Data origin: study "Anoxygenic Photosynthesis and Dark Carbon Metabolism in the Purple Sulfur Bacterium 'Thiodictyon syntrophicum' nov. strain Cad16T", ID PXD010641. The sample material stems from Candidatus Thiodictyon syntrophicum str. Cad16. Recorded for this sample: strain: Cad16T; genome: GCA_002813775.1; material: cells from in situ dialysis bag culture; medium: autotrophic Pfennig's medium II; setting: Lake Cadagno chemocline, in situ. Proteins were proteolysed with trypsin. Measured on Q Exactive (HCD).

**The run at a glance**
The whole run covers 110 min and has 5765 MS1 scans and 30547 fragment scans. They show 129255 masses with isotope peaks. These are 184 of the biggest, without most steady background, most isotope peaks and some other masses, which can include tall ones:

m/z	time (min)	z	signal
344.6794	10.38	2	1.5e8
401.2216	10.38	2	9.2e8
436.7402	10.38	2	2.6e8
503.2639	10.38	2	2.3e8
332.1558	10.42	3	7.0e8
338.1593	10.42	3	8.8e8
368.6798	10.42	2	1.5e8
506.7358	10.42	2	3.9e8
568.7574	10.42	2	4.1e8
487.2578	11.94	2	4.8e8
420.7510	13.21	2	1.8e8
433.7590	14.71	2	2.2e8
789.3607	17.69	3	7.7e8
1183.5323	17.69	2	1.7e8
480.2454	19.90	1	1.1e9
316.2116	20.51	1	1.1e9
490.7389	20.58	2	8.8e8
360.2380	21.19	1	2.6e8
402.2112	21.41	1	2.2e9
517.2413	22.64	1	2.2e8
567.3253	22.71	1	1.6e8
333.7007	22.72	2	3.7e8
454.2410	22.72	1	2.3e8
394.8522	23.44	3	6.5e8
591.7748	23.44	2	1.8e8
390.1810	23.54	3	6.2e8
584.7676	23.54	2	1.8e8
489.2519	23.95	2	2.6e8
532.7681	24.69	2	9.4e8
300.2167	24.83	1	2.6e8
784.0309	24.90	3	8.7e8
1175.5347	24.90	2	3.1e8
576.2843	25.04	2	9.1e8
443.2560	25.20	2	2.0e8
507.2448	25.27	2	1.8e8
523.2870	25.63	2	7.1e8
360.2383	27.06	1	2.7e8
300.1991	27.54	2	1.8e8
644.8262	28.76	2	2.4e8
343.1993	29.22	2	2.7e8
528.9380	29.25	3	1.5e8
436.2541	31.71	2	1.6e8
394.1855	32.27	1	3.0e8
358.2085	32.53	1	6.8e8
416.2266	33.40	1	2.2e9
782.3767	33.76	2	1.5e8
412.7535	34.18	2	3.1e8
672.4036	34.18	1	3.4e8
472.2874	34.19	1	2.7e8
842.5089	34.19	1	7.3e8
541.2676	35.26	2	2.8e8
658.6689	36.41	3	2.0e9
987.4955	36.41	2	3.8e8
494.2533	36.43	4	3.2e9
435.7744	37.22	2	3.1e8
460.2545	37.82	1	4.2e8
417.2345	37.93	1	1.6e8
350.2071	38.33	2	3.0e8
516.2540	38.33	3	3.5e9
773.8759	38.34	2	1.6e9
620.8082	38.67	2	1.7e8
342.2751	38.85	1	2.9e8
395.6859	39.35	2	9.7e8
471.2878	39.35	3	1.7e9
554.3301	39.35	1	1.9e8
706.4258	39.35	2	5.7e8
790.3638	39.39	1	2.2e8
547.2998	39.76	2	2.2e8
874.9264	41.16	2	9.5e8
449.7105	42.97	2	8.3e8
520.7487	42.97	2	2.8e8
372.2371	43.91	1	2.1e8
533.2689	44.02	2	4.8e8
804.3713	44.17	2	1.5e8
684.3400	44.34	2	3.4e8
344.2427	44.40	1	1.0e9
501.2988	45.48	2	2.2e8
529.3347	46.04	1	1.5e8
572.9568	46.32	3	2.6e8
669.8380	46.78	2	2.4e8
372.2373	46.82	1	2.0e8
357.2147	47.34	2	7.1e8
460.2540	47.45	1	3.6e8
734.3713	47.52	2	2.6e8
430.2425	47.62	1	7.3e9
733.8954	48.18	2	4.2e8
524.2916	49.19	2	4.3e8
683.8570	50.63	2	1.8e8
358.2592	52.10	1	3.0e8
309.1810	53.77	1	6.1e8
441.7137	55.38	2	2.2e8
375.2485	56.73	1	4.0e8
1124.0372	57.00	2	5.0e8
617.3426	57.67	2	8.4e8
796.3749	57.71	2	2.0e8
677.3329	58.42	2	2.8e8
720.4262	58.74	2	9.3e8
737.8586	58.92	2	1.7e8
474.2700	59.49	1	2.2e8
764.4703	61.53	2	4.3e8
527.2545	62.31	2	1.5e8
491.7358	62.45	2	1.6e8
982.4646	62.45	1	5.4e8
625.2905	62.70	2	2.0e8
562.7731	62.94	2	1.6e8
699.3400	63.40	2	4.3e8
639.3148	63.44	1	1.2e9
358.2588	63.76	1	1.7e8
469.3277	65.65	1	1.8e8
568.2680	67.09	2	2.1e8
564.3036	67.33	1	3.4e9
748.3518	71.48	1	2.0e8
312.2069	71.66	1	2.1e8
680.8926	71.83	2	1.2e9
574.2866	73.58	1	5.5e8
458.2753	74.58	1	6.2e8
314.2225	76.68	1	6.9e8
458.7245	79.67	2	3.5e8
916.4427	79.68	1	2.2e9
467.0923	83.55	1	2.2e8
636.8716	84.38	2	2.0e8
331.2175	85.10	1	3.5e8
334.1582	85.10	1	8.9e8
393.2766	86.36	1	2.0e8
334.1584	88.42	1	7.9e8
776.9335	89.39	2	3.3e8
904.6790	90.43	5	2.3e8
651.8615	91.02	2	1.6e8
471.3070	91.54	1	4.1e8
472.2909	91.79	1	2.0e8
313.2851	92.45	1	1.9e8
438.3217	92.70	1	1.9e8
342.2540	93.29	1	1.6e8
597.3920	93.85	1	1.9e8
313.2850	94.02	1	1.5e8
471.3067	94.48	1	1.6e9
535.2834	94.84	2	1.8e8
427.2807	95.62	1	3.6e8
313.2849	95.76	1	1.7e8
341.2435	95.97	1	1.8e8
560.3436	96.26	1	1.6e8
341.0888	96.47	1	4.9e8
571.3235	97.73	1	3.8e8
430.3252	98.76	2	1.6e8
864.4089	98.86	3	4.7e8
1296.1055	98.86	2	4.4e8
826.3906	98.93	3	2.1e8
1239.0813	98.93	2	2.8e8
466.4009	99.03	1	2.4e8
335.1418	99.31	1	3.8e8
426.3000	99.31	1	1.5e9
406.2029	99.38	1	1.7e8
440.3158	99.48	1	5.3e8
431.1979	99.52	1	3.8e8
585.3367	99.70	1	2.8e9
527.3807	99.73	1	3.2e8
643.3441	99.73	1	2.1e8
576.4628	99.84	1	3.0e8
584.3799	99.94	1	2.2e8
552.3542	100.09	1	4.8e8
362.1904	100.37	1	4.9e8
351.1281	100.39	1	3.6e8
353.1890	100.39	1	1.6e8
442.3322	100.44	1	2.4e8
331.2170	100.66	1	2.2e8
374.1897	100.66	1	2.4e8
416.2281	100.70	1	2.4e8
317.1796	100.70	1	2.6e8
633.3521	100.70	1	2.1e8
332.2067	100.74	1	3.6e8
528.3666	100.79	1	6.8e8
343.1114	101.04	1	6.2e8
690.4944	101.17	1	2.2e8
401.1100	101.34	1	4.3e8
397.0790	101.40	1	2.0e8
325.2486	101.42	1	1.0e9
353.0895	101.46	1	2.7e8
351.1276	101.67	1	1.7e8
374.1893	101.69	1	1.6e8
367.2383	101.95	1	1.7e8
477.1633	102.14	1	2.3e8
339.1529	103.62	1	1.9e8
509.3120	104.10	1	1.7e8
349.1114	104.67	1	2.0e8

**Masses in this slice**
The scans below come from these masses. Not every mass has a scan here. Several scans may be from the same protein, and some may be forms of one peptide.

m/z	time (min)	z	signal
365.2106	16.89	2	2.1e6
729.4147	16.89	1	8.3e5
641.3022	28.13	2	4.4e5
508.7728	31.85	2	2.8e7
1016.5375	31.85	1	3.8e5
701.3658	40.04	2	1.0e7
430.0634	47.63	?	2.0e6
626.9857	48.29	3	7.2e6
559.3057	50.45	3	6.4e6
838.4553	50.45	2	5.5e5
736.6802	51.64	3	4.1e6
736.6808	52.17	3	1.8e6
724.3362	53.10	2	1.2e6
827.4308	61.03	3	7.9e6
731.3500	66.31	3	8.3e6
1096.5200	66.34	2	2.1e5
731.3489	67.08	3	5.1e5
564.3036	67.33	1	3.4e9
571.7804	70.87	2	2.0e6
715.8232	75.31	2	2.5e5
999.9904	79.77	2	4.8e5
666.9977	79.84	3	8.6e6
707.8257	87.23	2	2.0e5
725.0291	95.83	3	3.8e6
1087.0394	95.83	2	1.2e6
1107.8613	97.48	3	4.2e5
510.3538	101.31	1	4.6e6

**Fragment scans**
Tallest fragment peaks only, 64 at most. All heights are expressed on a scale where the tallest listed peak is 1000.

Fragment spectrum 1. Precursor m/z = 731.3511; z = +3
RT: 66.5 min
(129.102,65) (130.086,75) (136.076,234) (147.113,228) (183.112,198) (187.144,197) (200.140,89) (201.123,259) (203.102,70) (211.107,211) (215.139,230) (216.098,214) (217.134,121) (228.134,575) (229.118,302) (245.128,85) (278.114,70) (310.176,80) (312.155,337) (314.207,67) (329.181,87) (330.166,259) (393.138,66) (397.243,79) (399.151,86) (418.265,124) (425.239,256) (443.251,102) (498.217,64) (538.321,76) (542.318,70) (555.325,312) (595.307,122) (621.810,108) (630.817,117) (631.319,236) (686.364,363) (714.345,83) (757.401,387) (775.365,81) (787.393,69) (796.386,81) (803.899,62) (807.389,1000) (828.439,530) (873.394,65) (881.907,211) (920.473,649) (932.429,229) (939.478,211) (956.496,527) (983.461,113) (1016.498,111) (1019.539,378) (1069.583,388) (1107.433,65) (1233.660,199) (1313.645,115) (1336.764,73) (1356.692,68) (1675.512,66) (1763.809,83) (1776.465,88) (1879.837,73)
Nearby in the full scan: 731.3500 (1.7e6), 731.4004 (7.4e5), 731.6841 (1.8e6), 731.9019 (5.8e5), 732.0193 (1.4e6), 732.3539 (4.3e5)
Peptide call: INTTGDYNDEIQAAMHASIK [secure, 99%]
Marked peaks: y1-H2O 129.102; y1-NH3 130.086; imm Y 136.076; y1 147.113; a2 200.140; y4-NH3(2+) 201.123; internal-TT 203.102; b2-NH3 211.107; internal-NT 216.098; b2 228.134; internal-YN 278.114; b3-NH3 312.155; b3 329.181; internal-DYN 393.138; y4 418.265; y5 555.325; y6 686.364; y13(2+) 714.345; y7 757.401; y8 828.439; y16-NH3(2+) 873.394; y16(2+) 881.907; y17(2+) 932.429; y9-NH3 939.478; y9 956.496; y10 1069.583; y12 1313.645

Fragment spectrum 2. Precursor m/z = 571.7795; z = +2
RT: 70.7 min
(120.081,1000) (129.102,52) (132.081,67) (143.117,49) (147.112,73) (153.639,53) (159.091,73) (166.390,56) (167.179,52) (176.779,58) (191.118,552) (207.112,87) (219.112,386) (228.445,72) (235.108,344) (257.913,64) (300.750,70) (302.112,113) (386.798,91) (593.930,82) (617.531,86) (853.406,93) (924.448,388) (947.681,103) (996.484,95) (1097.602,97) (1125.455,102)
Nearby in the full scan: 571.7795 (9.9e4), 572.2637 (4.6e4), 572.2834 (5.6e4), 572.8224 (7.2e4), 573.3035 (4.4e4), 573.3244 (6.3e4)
Peptide call: FAAWDYLEK [uncertain, 60%]
Marked peaks: imm F 120.081; y1-H2O 129.102; y1 147.112; imm W 159.091; a2 191.118; b2 219.112; internal-WD 302.112; y6 853.406; y7 924.448

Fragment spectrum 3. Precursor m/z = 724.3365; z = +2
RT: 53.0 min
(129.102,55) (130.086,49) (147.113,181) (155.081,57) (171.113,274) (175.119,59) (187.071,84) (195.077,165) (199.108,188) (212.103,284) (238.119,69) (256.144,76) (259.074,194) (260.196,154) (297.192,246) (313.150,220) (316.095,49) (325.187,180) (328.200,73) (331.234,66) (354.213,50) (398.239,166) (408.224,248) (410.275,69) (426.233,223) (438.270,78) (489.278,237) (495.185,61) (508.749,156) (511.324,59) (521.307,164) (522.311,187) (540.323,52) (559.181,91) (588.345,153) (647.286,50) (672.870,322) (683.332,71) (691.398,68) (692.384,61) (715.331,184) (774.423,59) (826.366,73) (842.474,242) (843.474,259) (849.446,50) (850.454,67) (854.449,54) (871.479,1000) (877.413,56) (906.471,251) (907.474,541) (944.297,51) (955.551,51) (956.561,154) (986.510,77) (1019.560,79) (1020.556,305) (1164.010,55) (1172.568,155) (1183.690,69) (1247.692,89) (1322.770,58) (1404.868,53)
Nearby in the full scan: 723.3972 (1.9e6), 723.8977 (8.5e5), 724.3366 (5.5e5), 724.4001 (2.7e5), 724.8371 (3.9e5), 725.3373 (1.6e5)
Peptide call: QM[Oxidation]GEDPWVNISR [secure, 99%]
Marked peaks: y1 175.119; b2-CH4SO 212.103; b2-NH3 259.074; b3-NH3 316.095; y4 489.278; b5-H2O 559.181; y5 588.345; precursor-H2O(2+) 715.331; y6 774.423; y7-NH3 854.449; y7 871.479; y8 986.510; y10 1172.568
Probably co-isolated: TPGGLLGGTNM[Oxidation]VAIK (2+), giving y1 147.113; b2 199.108; y2 260.196; b4 313.150; y3 331.234; b5 426.233; y8 849.446; y9 906.471; y10 1019.560

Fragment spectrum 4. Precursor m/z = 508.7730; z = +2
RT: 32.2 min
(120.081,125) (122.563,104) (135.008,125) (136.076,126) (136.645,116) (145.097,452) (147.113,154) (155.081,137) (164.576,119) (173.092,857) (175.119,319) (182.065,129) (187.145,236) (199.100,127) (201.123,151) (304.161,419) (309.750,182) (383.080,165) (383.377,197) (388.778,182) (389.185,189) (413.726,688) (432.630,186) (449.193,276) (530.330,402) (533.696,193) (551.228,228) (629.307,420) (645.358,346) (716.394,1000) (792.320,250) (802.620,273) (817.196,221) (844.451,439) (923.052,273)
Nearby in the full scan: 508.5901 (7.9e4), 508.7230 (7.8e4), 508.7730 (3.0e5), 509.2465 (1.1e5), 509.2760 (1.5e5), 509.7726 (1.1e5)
Peptide call: TAQADLLER [secure, 99%]
Marked peaks: a2 145.097; b2-H2O 155.081; b2 173.092; y1 175.119; y2 304.161; y7-H2O(2+) 413.726; y4 530.330; y5 645.358; y6 716.394; y7 844.451

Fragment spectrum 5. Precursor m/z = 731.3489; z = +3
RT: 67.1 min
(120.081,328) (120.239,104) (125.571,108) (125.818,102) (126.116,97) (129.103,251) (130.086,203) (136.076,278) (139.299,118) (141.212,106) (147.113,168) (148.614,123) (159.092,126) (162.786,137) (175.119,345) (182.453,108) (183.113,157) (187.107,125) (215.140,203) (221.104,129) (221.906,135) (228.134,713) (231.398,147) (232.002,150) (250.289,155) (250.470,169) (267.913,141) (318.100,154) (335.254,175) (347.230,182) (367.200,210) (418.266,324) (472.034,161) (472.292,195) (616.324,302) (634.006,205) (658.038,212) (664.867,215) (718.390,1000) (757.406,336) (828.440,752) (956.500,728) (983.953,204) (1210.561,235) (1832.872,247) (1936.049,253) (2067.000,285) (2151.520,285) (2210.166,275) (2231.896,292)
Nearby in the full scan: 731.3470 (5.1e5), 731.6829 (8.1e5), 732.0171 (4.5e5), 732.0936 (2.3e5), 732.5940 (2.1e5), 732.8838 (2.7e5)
Same precursor as scan 1. Recurring here: scan 1's b2, y1, y4, y7, y8 and y9.
Peptide call: INTTGDYNDEIQAAMHASIK [probable, 90%]
Marked peaks: y1-H2O 129.103; y1-NH3 130.086; imm Y 136.076; y1 147.113; b2 228.134; y3 347.230; y4 418.266; y7 757.406; y8 828.440; y9 956.500

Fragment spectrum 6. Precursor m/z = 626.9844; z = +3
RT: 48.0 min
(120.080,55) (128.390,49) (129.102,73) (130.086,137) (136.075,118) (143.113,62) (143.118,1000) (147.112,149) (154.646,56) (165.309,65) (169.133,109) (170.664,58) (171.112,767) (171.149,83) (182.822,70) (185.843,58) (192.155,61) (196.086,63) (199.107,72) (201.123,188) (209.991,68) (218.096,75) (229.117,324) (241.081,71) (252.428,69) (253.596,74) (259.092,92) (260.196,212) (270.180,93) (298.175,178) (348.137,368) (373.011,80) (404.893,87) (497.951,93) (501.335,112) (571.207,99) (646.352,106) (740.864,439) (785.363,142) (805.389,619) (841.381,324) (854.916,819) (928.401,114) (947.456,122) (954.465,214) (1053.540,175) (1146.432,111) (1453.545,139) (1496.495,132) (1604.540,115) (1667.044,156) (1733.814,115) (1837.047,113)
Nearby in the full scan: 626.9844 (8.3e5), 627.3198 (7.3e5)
Peptide call: AVVEEEYSAERDQLLK [probable, 90%]
Marked peaks: y1-H2O 129.102; y1-NH3 130.086; imm Y 136.075; a2 143.118; y1 147.112; b2 171.112; internal-VE-CO 201.123; internal-VE 229.117; internal-EE-H2O 241.081; internal-EE 259.092; y2 260.196; b3 270.180; y4 501.335; y12(2+) 740.864; y13(2+) 805.389; y14(2+) 854.916

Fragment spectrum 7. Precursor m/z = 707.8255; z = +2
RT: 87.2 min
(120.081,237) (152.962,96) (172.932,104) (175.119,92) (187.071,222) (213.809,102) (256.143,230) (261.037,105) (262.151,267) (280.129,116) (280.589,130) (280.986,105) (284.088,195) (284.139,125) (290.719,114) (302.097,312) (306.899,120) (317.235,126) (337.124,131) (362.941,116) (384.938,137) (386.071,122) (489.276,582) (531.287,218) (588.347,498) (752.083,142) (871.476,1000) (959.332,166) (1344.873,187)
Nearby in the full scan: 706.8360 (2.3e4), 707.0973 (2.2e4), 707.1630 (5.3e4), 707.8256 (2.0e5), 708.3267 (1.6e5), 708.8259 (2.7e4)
Relative to scan 3, this peptide measures about 33.02 Da lighter. Shared peaks include scan 3's y1, y4, y5 and y7.
Peptide call: [Gln->pyro-Glu]-QMGEDPWVNISR [probable, 90%]
Marked peaks: y1 175.119; internal-GE 187.071; internal-PW-CO 256.143; y2 262.151; internal-GED-H2O 284.088; internal-PW 284.139; internal-GED 302.097; y4 489.276; y5 588.347; y7 871.476

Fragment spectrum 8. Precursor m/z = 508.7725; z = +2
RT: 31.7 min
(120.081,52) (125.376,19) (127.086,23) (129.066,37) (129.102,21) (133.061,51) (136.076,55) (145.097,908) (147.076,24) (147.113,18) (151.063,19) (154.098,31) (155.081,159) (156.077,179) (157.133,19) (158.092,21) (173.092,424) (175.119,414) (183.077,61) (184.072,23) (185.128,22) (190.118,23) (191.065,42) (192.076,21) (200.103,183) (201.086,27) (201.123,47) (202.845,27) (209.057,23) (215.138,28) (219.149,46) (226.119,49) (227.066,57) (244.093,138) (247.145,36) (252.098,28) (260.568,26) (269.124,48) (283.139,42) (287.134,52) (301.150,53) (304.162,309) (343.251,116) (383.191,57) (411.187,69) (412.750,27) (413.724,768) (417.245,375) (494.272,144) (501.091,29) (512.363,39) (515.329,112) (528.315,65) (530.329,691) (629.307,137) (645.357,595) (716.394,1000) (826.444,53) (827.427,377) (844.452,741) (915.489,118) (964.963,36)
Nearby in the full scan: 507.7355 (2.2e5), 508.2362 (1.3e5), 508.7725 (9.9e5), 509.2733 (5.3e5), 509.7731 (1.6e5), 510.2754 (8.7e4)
The same precursor as scan 4. Shared peaks include that scan's b2, y1, y2, y4, y5, y6 and y7.
Peptide call: TAQADLLER [secure, 99%]
Marked peaks: a2 145.097; b2-H2O 155.081; y1-NH3 158.092; b2 173.092; y1 175.119; internal-AQ 200.103; b3-H2O 283.139; y2-NH3 287.134; b3 301.150; y2 304.162; y7-H2O(2+) 413.724; y3 417.245; y4 530.329; y5 645.357; y6 716.394; y7-H2O 826.444; y7-NH3 827.427; y7 844.452; y8 915.489

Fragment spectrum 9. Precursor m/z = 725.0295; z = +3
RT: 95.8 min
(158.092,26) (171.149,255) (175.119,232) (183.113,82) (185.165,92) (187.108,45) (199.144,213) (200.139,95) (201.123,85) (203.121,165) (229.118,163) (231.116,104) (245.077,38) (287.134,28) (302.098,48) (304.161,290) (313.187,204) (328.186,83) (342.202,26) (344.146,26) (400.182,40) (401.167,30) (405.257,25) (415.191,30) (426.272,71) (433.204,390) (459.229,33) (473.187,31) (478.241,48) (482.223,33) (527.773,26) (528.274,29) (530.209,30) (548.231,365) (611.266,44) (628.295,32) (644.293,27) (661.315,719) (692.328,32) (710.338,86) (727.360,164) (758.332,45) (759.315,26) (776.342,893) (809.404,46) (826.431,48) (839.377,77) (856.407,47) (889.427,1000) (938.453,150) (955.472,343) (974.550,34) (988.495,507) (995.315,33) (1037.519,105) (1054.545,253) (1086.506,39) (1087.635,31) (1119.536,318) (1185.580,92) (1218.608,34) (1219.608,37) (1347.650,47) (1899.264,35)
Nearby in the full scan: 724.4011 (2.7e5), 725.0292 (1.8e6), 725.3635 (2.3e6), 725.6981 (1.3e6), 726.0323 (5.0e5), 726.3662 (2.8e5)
Peptide call: VVNLGDEVEVMVLDIDEER [secure, 99%]
Marked peaks: y1-NH3 158.092; a2 171.149; y1 175.119; b2 199.144; internal-EV-CO 201.123; internal-VM-CO 203.121; internal-EV 229.118; internal-VM 231.116; internal-DE 245.077; y2-NH3 287.134; internal-GDE 302.098; y2 304.161; b3 313.187; internal-VEV 328.186; internal-LDI 342.202; internal-DEV 344.146; internal-NLGD 400.182; internal-GDEV 401.167; y3-H2O 415.191; b4 426.272; y3 433.204; internal-VEVM 459.229; internal-DEVE 473.187; y4 548.231; y5-NH3 644.293; y5 661.315; b7-NH3 710.338; b7 727.360; y6-H2O 758.332; y6-NH3 759.315; y6 776.342; b8-NH3 809.404; b8 826.431; y7 889.427; b9-NH3 938.453; b9 955.472; y8 988.495; b10 1054.545; y9 1119.536; b11 1185.580; y10 1218.608; y10 13C 1219.608; y11 1347.650

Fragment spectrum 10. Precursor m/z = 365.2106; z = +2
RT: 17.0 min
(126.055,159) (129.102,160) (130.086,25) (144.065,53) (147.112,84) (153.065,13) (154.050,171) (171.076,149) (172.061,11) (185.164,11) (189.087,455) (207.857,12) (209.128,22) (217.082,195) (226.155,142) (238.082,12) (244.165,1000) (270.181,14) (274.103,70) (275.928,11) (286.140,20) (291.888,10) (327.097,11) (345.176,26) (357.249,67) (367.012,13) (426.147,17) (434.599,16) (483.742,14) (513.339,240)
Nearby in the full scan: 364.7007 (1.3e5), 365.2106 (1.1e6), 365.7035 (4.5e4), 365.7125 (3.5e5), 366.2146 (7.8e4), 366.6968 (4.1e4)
Peptide call: SEGVIPK [secure, 99%]
Marked peaks: y1-H2O 129.102; y1-NH3 130.086; y1 147.112; a2 189.087; b2 217.082; y2-H2O 226.155; y2 244.165; internal-GVI 270.181; b3 274.103; internal-EGV 286.140; y3 357.249; y5 513.339

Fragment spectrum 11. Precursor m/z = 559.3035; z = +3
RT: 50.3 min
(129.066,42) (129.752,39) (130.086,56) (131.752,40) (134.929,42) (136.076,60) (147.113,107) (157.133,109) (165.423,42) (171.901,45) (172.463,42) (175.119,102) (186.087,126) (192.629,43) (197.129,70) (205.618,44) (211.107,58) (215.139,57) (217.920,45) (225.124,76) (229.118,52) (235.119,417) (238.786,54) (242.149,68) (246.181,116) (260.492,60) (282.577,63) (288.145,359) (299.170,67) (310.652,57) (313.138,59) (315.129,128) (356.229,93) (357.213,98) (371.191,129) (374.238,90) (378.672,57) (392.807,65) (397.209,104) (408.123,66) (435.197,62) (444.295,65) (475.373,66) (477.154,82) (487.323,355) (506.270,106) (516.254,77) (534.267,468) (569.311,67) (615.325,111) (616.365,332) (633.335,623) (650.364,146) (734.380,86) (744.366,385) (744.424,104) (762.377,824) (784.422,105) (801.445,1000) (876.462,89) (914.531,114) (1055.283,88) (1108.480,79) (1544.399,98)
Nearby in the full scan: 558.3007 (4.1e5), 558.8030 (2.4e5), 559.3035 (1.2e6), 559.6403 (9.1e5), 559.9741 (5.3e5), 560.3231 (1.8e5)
Peptide call: HPAEVVEIGQEIQVK [secure, 99%]
Marked peaks: y1-NH3 130.086; y1 147.113; internal-GQ 186.087; internal-EV-H2O 211.107; internal-EV 229.118; b2 235.119; internal-IQ 242.149; y2 246.181; b3-H2O 288.145; internal-IGQ 299.170; internal-GQE 315.129; y3-H2O 356.229; y3-NH3 357.213; internal-QEI 371.191; y3 374.238; internal-PAEV 397.209; b4 435.197; y4 487.323; a5 506.270; b5-H2O 516.254; b5 534.267; b6-H2O 615.325; y5 616.365; b6 633.335; a7 734.380; b7-H2O 744.366; y6 744.424; b7 762.377; y7-NH3 784.422; y7 801.445; y8 914.531

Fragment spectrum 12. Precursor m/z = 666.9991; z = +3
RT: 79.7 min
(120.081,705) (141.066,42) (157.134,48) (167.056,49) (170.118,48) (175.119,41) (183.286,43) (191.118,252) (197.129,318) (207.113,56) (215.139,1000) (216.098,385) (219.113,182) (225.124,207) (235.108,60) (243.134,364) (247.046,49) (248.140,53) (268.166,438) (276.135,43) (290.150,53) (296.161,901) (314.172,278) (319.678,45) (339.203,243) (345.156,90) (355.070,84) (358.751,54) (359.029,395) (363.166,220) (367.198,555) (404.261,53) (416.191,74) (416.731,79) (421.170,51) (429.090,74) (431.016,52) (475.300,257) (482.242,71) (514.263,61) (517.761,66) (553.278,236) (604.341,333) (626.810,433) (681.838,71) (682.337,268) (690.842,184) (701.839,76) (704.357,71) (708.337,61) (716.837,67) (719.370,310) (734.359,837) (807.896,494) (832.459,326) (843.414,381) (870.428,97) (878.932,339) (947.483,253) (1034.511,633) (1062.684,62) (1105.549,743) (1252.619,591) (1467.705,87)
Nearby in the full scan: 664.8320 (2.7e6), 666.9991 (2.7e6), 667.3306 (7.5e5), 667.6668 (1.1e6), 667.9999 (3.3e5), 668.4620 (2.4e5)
Peptide call: ELAAFSQFASDLDEATRK [secure, 99%]
Marked peaks: imm F 120.081; internal-AF-CO 191.118; internal-FS-CO 207.113; a2 215.139; internal-SQ 216.098; internal-AF 219.113; b2-H2O 225.124; internal-FS 235.108; b2 243.134; internal-QF-CO 248.140; internal-QF 276.135; internal-AAF 290.150; b3-H2O 296.161; b3 314.172; internal-FSQ-H2O 345.156; internal-FSQ 363.166; b4-H2O 367.198; y3 404.261; y7(2+) 416.731; internal-FASD 421.170; y4 475.300; b5-H2O 514.263; y9(2+) 517.761; y10(2+) 553.278; y5 604.341; y11(2+) 626.810; y12-H2O(2+) 681.838; y12(2+) 690.842; y6 719.370; y13(2+) 734.359; y14(2+) 807.896; y7 832.459; y15(2+) 843.414; y16(2+) 878.932; y8 947.483; y9 1034.511; y10 1105.549; y11 1252.619; y13 1467.705

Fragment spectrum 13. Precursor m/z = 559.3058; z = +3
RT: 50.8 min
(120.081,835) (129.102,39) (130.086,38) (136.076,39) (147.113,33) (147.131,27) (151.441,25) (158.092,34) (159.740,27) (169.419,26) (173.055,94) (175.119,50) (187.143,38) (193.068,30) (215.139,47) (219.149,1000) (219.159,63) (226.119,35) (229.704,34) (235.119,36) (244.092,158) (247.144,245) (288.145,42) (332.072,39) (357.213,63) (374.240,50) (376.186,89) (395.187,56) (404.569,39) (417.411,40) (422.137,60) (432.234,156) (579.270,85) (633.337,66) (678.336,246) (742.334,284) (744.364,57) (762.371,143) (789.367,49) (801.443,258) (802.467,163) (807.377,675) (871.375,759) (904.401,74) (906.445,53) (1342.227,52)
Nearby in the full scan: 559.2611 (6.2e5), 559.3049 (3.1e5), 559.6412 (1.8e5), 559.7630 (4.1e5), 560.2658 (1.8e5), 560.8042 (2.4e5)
The same precursor as scan 11. Recurring here: scan 11's b2, b6, b7, y1, y3 and y7.
Peptide call: HPAEVVEIGQEIQVK [probable, 90%]
Marked peaks: y1-H2O 129.102; y1-NH3 130.086; y1 147.113; b2 235.119; b3-H2O 288.145; y3-NH3 357.213; y3 374.240; b6 633.337; b7-H2O 744.364; b7 762.371; y7 801.443

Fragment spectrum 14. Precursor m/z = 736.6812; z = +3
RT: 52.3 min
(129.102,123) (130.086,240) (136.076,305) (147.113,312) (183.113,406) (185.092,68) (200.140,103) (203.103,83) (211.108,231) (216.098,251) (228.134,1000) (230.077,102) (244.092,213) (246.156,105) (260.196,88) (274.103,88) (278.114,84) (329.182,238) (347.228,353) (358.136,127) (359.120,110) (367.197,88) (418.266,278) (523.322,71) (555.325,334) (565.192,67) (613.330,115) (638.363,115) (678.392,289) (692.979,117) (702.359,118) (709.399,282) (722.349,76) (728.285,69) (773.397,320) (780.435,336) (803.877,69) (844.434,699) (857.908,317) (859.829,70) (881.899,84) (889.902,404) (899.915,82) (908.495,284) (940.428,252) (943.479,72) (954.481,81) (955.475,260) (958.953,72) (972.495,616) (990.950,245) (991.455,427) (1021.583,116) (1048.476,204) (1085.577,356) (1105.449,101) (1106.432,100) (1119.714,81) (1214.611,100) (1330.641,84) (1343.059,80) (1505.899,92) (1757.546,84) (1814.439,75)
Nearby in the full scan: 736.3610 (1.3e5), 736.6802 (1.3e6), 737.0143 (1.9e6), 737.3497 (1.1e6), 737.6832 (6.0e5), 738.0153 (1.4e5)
Compared with scan 1, the neutral mass is about 15.99 Da heavier. The peaks in common include that scan's b2, b3, y1, y4 and y5. Moved by the same mass: scan 1's y6 to 702.359, y7 to 773.397, y8 to 844.434, y9 to 972.495, y10 to 1085.577.
Peptide call: INTTGDYNDEIQAAM[Oxidation]HASIK [secure, 99%]
Marked peaks: y1-H2O 129.102; y1-NH3 130.086; imm Y 136.076; y1 147.113; internal-TT-H2O 185.092; a2 200.140; internal-TT 203.103; b2-NH3 211.108; internal-NT 216.098; b2 228.134; internal-ND 230.077; y2 260.196; internal-TGD 274.103; internal-YN 278.114; b3 329.182; y3 347.228; internal-NDE 359.120; y4 418.266; y5 555.325; y6-CH4SO 638.363; y6 702.359; y7-CH4SO 709.399; y13(2+) 722.349; y7 773.397; y8-CH4SO 780.435; y14(2+) 803.877; y8 844.434; y16-CH4SO(2+) 857.908; y16(2+) 889.902; y9-CH4SO 908.495; y17(2+) 940.428; y9-H2O 954.481; y18-CH4SO(2+) 958.953; y9 972.495; y18(2+) 990.950; y18(2+) 13C 991.455; y10-CH4SO 1021.583; y10 1085.577; b10-H2O 1105.449; b10-NH3 1106.432; y11 1214.611

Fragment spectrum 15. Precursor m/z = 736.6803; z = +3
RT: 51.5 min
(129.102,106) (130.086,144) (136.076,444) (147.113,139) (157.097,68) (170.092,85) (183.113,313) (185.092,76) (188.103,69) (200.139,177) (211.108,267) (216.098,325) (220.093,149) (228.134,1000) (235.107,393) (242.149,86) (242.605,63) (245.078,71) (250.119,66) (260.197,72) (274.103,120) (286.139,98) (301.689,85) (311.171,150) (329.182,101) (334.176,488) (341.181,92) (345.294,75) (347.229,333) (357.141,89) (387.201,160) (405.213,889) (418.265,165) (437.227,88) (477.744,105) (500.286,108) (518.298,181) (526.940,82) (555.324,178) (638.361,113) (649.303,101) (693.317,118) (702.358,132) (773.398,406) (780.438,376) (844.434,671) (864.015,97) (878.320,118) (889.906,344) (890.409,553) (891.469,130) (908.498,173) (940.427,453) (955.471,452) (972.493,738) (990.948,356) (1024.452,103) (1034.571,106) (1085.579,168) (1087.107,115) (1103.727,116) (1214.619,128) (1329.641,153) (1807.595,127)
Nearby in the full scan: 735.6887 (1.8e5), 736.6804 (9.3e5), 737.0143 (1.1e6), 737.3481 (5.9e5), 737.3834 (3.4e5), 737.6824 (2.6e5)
The same precursor as scan 14. Recurring here: scan 14's y7, y8, y9, y10, y11, y16(2+), y17(2+) and y18(2+).
Peptide call: INTTGDYNDEIQAAM[Oxidation]HASIK [secure, 99%]
Marked peaks: y1-H2O 129.102; y1-NH3 130.086; imm Y 136.076; y1 147.113; internal-NT-CO 188.103; a2 200.139; b2-NH3 211.108; internal-NT 216.098; b2 228.134; internal-IQ 242.149; internal-DE 245.078; y2 260.197; internal-TGD 274.103; b3-H2O 311.171; b3 329.182; y3 347.229; y7(2+) 387.201; y4 418.265; y9-H2O(2+) 477.744; y5 555.324; y6-CH4SO 638.361; y6 702.358; y7 773.398; y8-CH4SO 780.438; y8 844.434; y16(2+) 889.906; y16(2+) 13C 890.409; y9-CH4SO 908.498; y17(2+) 940.427; y9-NH3 955.471; y9 972.493; y18(2+) 990.948; y10 1085.579; y11 1214.619; y12 1329.641

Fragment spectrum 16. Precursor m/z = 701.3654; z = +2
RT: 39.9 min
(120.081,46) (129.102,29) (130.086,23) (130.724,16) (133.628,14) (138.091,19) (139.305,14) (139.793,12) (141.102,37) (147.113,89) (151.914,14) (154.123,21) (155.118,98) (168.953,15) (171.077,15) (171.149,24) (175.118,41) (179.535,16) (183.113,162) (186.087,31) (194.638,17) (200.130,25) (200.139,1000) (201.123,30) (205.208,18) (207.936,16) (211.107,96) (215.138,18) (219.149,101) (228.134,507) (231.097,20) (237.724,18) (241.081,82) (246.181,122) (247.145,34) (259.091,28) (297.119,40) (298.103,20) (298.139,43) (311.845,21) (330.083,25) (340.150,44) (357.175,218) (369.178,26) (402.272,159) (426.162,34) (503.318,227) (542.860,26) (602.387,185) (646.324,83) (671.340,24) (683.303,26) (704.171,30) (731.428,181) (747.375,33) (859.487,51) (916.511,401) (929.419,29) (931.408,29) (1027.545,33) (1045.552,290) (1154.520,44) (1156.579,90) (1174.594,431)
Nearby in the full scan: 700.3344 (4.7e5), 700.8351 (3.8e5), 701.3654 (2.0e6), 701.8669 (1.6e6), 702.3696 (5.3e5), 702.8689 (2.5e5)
Peptide call: NLEEGQEVTGVVK [secure, 99%]
Marked peaks: y1-H2O 129.102; y1-NH3 130.086; y1 147.113; internal-VT-H2O 183.113; internal-GQ 186.087; a2 200.139; internal-VT 201.123; b2-NH3 211.107; b2 228.134; internal-EE-CO 231.097; internal-EE-H2O 241.081; y2 246.181; internal-EE 259.091; b3-NH3 340.150; b3 357.175; y4 402.272; y5 503.318; y6 602.387; y7 731.428; y8 859.487; y9 916.511; y10-H2O 1027.545; y10 1045.552; y11-H2O 1156.579; y11 1174.594

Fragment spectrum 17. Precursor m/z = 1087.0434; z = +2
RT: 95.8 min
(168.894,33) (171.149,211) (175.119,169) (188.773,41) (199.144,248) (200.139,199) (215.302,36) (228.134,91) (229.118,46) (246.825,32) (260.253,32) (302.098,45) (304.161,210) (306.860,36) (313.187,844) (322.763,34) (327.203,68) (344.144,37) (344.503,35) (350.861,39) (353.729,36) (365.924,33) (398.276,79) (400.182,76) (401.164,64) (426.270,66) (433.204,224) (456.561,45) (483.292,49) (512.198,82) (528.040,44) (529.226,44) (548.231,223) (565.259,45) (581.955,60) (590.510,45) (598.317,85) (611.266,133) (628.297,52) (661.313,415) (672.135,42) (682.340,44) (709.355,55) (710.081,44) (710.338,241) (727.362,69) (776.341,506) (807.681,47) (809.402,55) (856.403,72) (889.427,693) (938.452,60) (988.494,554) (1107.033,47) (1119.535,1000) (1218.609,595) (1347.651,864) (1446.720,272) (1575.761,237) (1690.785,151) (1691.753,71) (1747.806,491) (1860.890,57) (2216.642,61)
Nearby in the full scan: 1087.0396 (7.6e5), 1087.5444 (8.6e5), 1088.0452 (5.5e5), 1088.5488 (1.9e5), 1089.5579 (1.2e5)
Same neutral mass as scan 9, in a different charge state and at about the same time. The peaks in common include that scan's y4, y5, y6, y7, y8, y9, y10 and y11.
Peptide call: VVNLGDEVEVMVLDIDEER [secure, 99%]
Marked peaks: a2 171.149; y1 175.119; b2 199.144; internal-NL-CO 200.139; internal-NL 228.134; internal-EV 229.118; internal-GDE 302.098; y2 304.161; b3 313.187; internal-VNL 327.203; internal-DEV 344.144; a4 398.276; internal-NLGD 400.182; internal-GDEV 401.164; b4 426.270; y3 433.204; b5 483.292; y4 548.231; b6 598.317; y5 661.313; b7-H2O 709.355; b7-NH3 710.338; b7 727.362; y6 776.341; b8-NH3 809.402; y7 889.427; b9-NH3 938.452; y8 988.494; y9 1119.535; y10 1218.609; y11 1347.651; y12 1446.720; y13 1575.761; y14 1690.785; y15 1747.806; y16 1860.890

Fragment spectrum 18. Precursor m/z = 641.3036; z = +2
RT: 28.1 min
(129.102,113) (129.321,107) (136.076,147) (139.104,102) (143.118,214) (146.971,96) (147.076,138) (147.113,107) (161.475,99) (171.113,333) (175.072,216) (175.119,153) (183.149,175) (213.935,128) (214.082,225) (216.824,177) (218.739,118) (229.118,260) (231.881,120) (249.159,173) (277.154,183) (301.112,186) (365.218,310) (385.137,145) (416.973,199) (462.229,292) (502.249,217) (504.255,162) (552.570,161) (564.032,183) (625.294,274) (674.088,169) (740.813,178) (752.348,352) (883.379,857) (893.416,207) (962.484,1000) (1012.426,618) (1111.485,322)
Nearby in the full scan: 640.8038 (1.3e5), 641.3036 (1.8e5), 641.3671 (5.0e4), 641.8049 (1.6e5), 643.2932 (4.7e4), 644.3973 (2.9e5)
Peptide call: AVVEEEYSAER [secure, 99%]
Marked peaks: imm Y 136.076; a2 143.118; b2 171.113; y1 175.119; y4 462.229; y5 625.294; y7 883.379; y8 1012.426; y9 1111.485

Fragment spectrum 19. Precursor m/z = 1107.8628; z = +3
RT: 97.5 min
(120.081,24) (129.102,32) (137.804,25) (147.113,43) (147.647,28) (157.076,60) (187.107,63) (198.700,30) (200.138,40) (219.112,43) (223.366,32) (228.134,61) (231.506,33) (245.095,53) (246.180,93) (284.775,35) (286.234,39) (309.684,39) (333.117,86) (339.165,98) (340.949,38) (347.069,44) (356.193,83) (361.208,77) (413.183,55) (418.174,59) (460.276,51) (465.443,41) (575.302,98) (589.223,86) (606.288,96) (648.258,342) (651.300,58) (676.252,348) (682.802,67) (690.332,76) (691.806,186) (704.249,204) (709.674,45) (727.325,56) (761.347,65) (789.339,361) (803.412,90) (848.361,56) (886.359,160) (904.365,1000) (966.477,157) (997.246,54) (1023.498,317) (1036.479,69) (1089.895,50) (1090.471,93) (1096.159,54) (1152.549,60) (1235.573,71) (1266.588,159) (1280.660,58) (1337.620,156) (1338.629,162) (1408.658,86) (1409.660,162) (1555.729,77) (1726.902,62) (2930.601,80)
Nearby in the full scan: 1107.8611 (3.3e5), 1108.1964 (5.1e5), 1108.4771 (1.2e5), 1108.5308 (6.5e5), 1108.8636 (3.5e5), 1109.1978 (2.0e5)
Peptide call: QVQYSPM[Oxidation]SVAQM[Oxidation]AISLFAANEGYLDDVDVK [secure, 99%]
Marked peaks: imm F 120.081; y1-H2O 129.102; y1 147.113; a2 200.138; b2 228.134; y2 246.180; b3-NH3 339.165; b3 356.193; y3 361.208; internal-AQM[Oxidation]A 418.174; y4 460.276; y5 575.302; b5 606.288; y6 690.332; y7 803.412; y8 966.477; y9 1023.498; b9 1036.479; y10 1152.549; b11 1235.573; y11 1266.588; y12 1337.620; y12 13C 1338.629; y13 1408.658; y14 1555.729

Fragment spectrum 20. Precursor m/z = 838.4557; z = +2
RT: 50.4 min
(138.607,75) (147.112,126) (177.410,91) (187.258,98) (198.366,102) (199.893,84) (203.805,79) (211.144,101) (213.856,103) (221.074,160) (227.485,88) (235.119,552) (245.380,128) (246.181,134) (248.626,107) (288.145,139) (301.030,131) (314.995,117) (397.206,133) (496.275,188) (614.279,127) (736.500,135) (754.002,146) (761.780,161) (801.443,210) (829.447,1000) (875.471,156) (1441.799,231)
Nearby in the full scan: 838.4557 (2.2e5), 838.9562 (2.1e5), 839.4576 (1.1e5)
The same neutral mass as scan 13, at another charge and at about the same time. Recurring here: scan 13's b2, y1 and y7.
Peptide call: HPAEVVEIGQEIQVK [probable, 90%]
Marked peaks: y1 147.112; b2 235.119; y2 246.181; b3-H2O 288.145; internal-PAEV 397.206; internal-PAEVV 496.275; y7 801.443; precursor-H2O(2+) 829.447; b8 875.471; y13 1441.799

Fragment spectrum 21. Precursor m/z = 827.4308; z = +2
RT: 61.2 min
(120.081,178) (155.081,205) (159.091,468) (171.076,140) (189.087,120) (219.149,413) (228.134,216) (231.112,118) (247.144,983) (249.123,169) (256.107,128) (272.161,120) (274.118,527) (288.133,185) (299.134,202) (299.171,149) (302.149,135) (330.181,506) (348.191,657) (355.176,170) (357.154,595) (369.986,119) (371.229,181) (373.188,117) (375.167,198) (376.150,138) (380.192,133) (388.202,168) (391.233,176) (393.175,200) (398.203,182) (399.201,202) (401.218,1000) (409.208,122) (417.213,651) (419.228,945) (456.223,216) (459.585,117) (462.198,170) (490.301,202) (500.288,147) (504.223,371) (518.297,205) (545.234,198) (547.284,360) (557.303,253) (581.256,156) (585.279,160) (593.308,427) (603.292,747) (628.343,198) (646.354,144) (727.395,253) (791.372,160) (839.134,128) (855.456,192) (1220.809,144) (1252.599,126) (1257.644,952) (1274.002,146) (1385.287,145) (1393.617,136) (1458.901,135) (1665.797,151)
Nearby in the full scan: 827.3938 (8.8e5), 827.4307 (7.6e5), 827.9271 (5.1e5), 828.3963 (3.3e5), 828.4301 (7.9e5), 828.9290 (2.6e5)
Peptide call: no peptide assigned

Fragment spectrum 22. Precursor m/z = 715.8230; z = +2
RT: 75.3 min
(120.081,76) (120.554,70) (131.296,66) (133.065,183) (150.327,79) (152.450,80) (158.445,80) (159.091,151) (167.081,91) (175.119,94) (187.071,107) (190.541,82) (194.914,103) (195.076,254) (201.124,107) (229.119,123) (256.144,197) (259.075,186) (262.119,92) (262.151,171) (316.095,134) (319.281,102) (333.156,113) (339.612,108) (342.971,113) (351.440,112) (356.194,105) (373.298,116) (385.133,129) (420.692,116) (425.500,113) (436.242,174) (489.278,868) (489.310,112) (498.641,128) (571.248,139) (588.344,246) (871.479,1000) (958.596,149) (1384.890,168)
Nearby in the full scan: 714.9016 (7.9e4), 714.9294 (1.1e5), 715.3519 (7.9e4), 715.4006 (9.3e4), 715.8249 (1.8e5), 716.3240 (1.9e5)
Compared with scan 7, the neutral mass is about 15.99 Da heavier. Recurring here: that scan's y1, y2, y4, y5 and y7.
Peptide call: [Gln->pyro-Glu]-QM[Oxidation]GEDPWVNISR [secure, 99%]
Marked peaks: imm W 159.091; y1 175.119; internal-GE 187.071; b2-CH4SO 195.076; internal-IS 201.124; b2 259.075; y2 262.151; b3 316.095; y7(2+) 436.242; y4 489.278; y5 588.344; y7 871.479

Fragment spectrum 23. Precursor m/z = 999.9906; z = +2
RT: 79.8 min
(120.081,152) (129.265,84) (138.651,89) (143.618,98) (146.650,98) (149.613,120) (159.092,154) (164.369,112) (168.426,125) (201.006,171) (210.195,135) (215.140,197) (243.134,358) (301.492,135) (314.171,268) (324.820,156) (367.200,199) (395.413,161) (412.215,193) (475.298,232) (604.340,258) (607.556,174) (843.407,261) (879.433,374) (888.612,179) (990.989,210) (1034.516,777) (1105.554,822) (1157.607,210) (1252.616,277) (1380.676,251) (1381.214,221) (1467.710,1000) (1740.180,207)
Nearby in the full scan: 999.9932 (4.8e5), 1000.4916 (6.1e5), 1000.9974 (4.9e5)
Same neutral mass as scan 12, at another charge and at about the same time. Shared peaks include that scan's b3, y4, y5, y9, y10, y11, y13 and y15(2+).
Peptide call: ELAAFSQFASDLDEATRK [secure, 99%]
Marked peaks: imm F 120.081; a2 215.140; b2 243.134; b3 314.171; b4-H2O 367.200; y4 475.298; y5 604.340; y15(2+) 843.407; precursor-H2O(2+) 990.989; y9 1034.516; y10 1105.554; y11 1252.616; y12 1380.676; y13 1467.710

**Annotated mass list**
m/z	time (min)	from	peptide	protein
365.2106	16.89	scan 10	SEGVIPK	Small ribosomal subunit protein bS1 (A0A2K8U3P7)
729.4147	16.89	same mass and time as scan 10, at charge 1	SEGVIPK	Small ribosomal subunit protein bS1 (A0A2K8U3P7)
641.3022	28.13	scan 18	AVVEEEYSAER	Small ribosomal subunit protein bS1 (A0A2K8U3P7)
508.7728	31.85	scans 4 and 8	TAQADLLER	atpA
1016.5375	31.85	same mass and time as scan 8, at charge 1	TAQADLLER	atpA
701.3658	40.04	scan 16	NLEEGQEVTGVVK	Small ribosomal subunit protein bS1 (A0A2K8U3P7)
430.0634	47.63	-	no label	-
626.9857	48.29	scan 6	AVVEEEYSAERDQLLK	Small ribosomal subunit protein bS1 (A0A2K8U3P7)
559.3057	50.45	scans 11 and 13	HPAEVVEIGQEIQVK	Small ribosomal subunit protein bS1 (A0A2K8U3P7)
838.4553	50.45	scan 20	HPAEVVEIGQEIQVK	Small ribosomal subunit protein bS1 (A0A2K8U3P7)
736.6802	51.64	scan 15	INTTGDYNDEIQAAM[Oxidation]HASIK	atpA
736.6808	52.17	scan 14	INTTGDYNDEIQAAM[Oxidation]HASIK	atpA
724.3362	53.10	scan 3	QM[Oxidation]GEDPWVNISR	Small ribosomal subunit protein bS1 (A0A2K8U3P7)
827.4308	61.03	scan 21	no label	-
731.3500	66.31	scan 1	INTTGDYNDEIQAAMHASIK	atpA
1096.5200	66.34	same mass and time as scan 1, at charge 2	INTTGDYNDEIQAAMHASIK	atpA
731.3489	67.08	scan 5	INTTGDYNDEIQAAMHASIK	atpA
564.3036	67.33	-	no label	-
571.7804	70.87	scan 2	FAAWDYLEK (uncertain)	Small ribosomal subunit protein bS1 (A0A2K8U3P7), if the peptide is right
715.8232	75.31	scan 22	[Gln->pyro-Glu]-QM[Oxidation]GEDPWVNISR	Small ribosomal subunit protein bS1 (A0A2K8U3P7)
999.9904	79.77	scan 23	ELAAFSQFASDLDEATRK	atpA
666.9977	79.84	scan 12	ELAAFSQFASDLDEATRK	atpA
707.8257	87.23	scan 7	[Gln->pyro-Glu]-QMGEDPWVNISR	Small ribosomal subunit protein bS1 (A0A2K8U3P7)
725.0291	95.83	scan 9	VVNLGDEVEVMVLDIDEER	Small ribosomal subunit protein bS1 (A0A2K8U3P7)
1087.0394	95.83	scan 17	VVNLGDEVEVMVLDIDEER	Small ribosomal subunit protein bS1 (A0A2K8U3P7)
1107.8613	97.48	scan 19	QVQYSPM[Oxidation]SVAQM[Oxidation]AISLFAANEGYLDDVDVK	atpA
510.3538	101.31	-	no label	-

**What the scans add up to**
- Scans 1, 4, 5, 8, 12, 14, 15, 19 and 23: 4 peptides of ATP synthase subunit alpha (atpA, A0A2K8UG47, Candidatus Thiodictyon). These scans cover residues 407-424, 438-467 and 482-510 of its 518 residues.
- Scans 3, 6, 7, 9, 10, 11, 13, 16, 17, 18, 20 and 22: 7 peptides of Small ribosomal subunit protein bS1 (THSYN_04040, A0A2K8U3P7, Candidatus Thiodictyon). These scans cover residues 44-50, 172-200, 230-244, 261-272 and 321-339 of its 559 residues. Scan 2 may belong here too.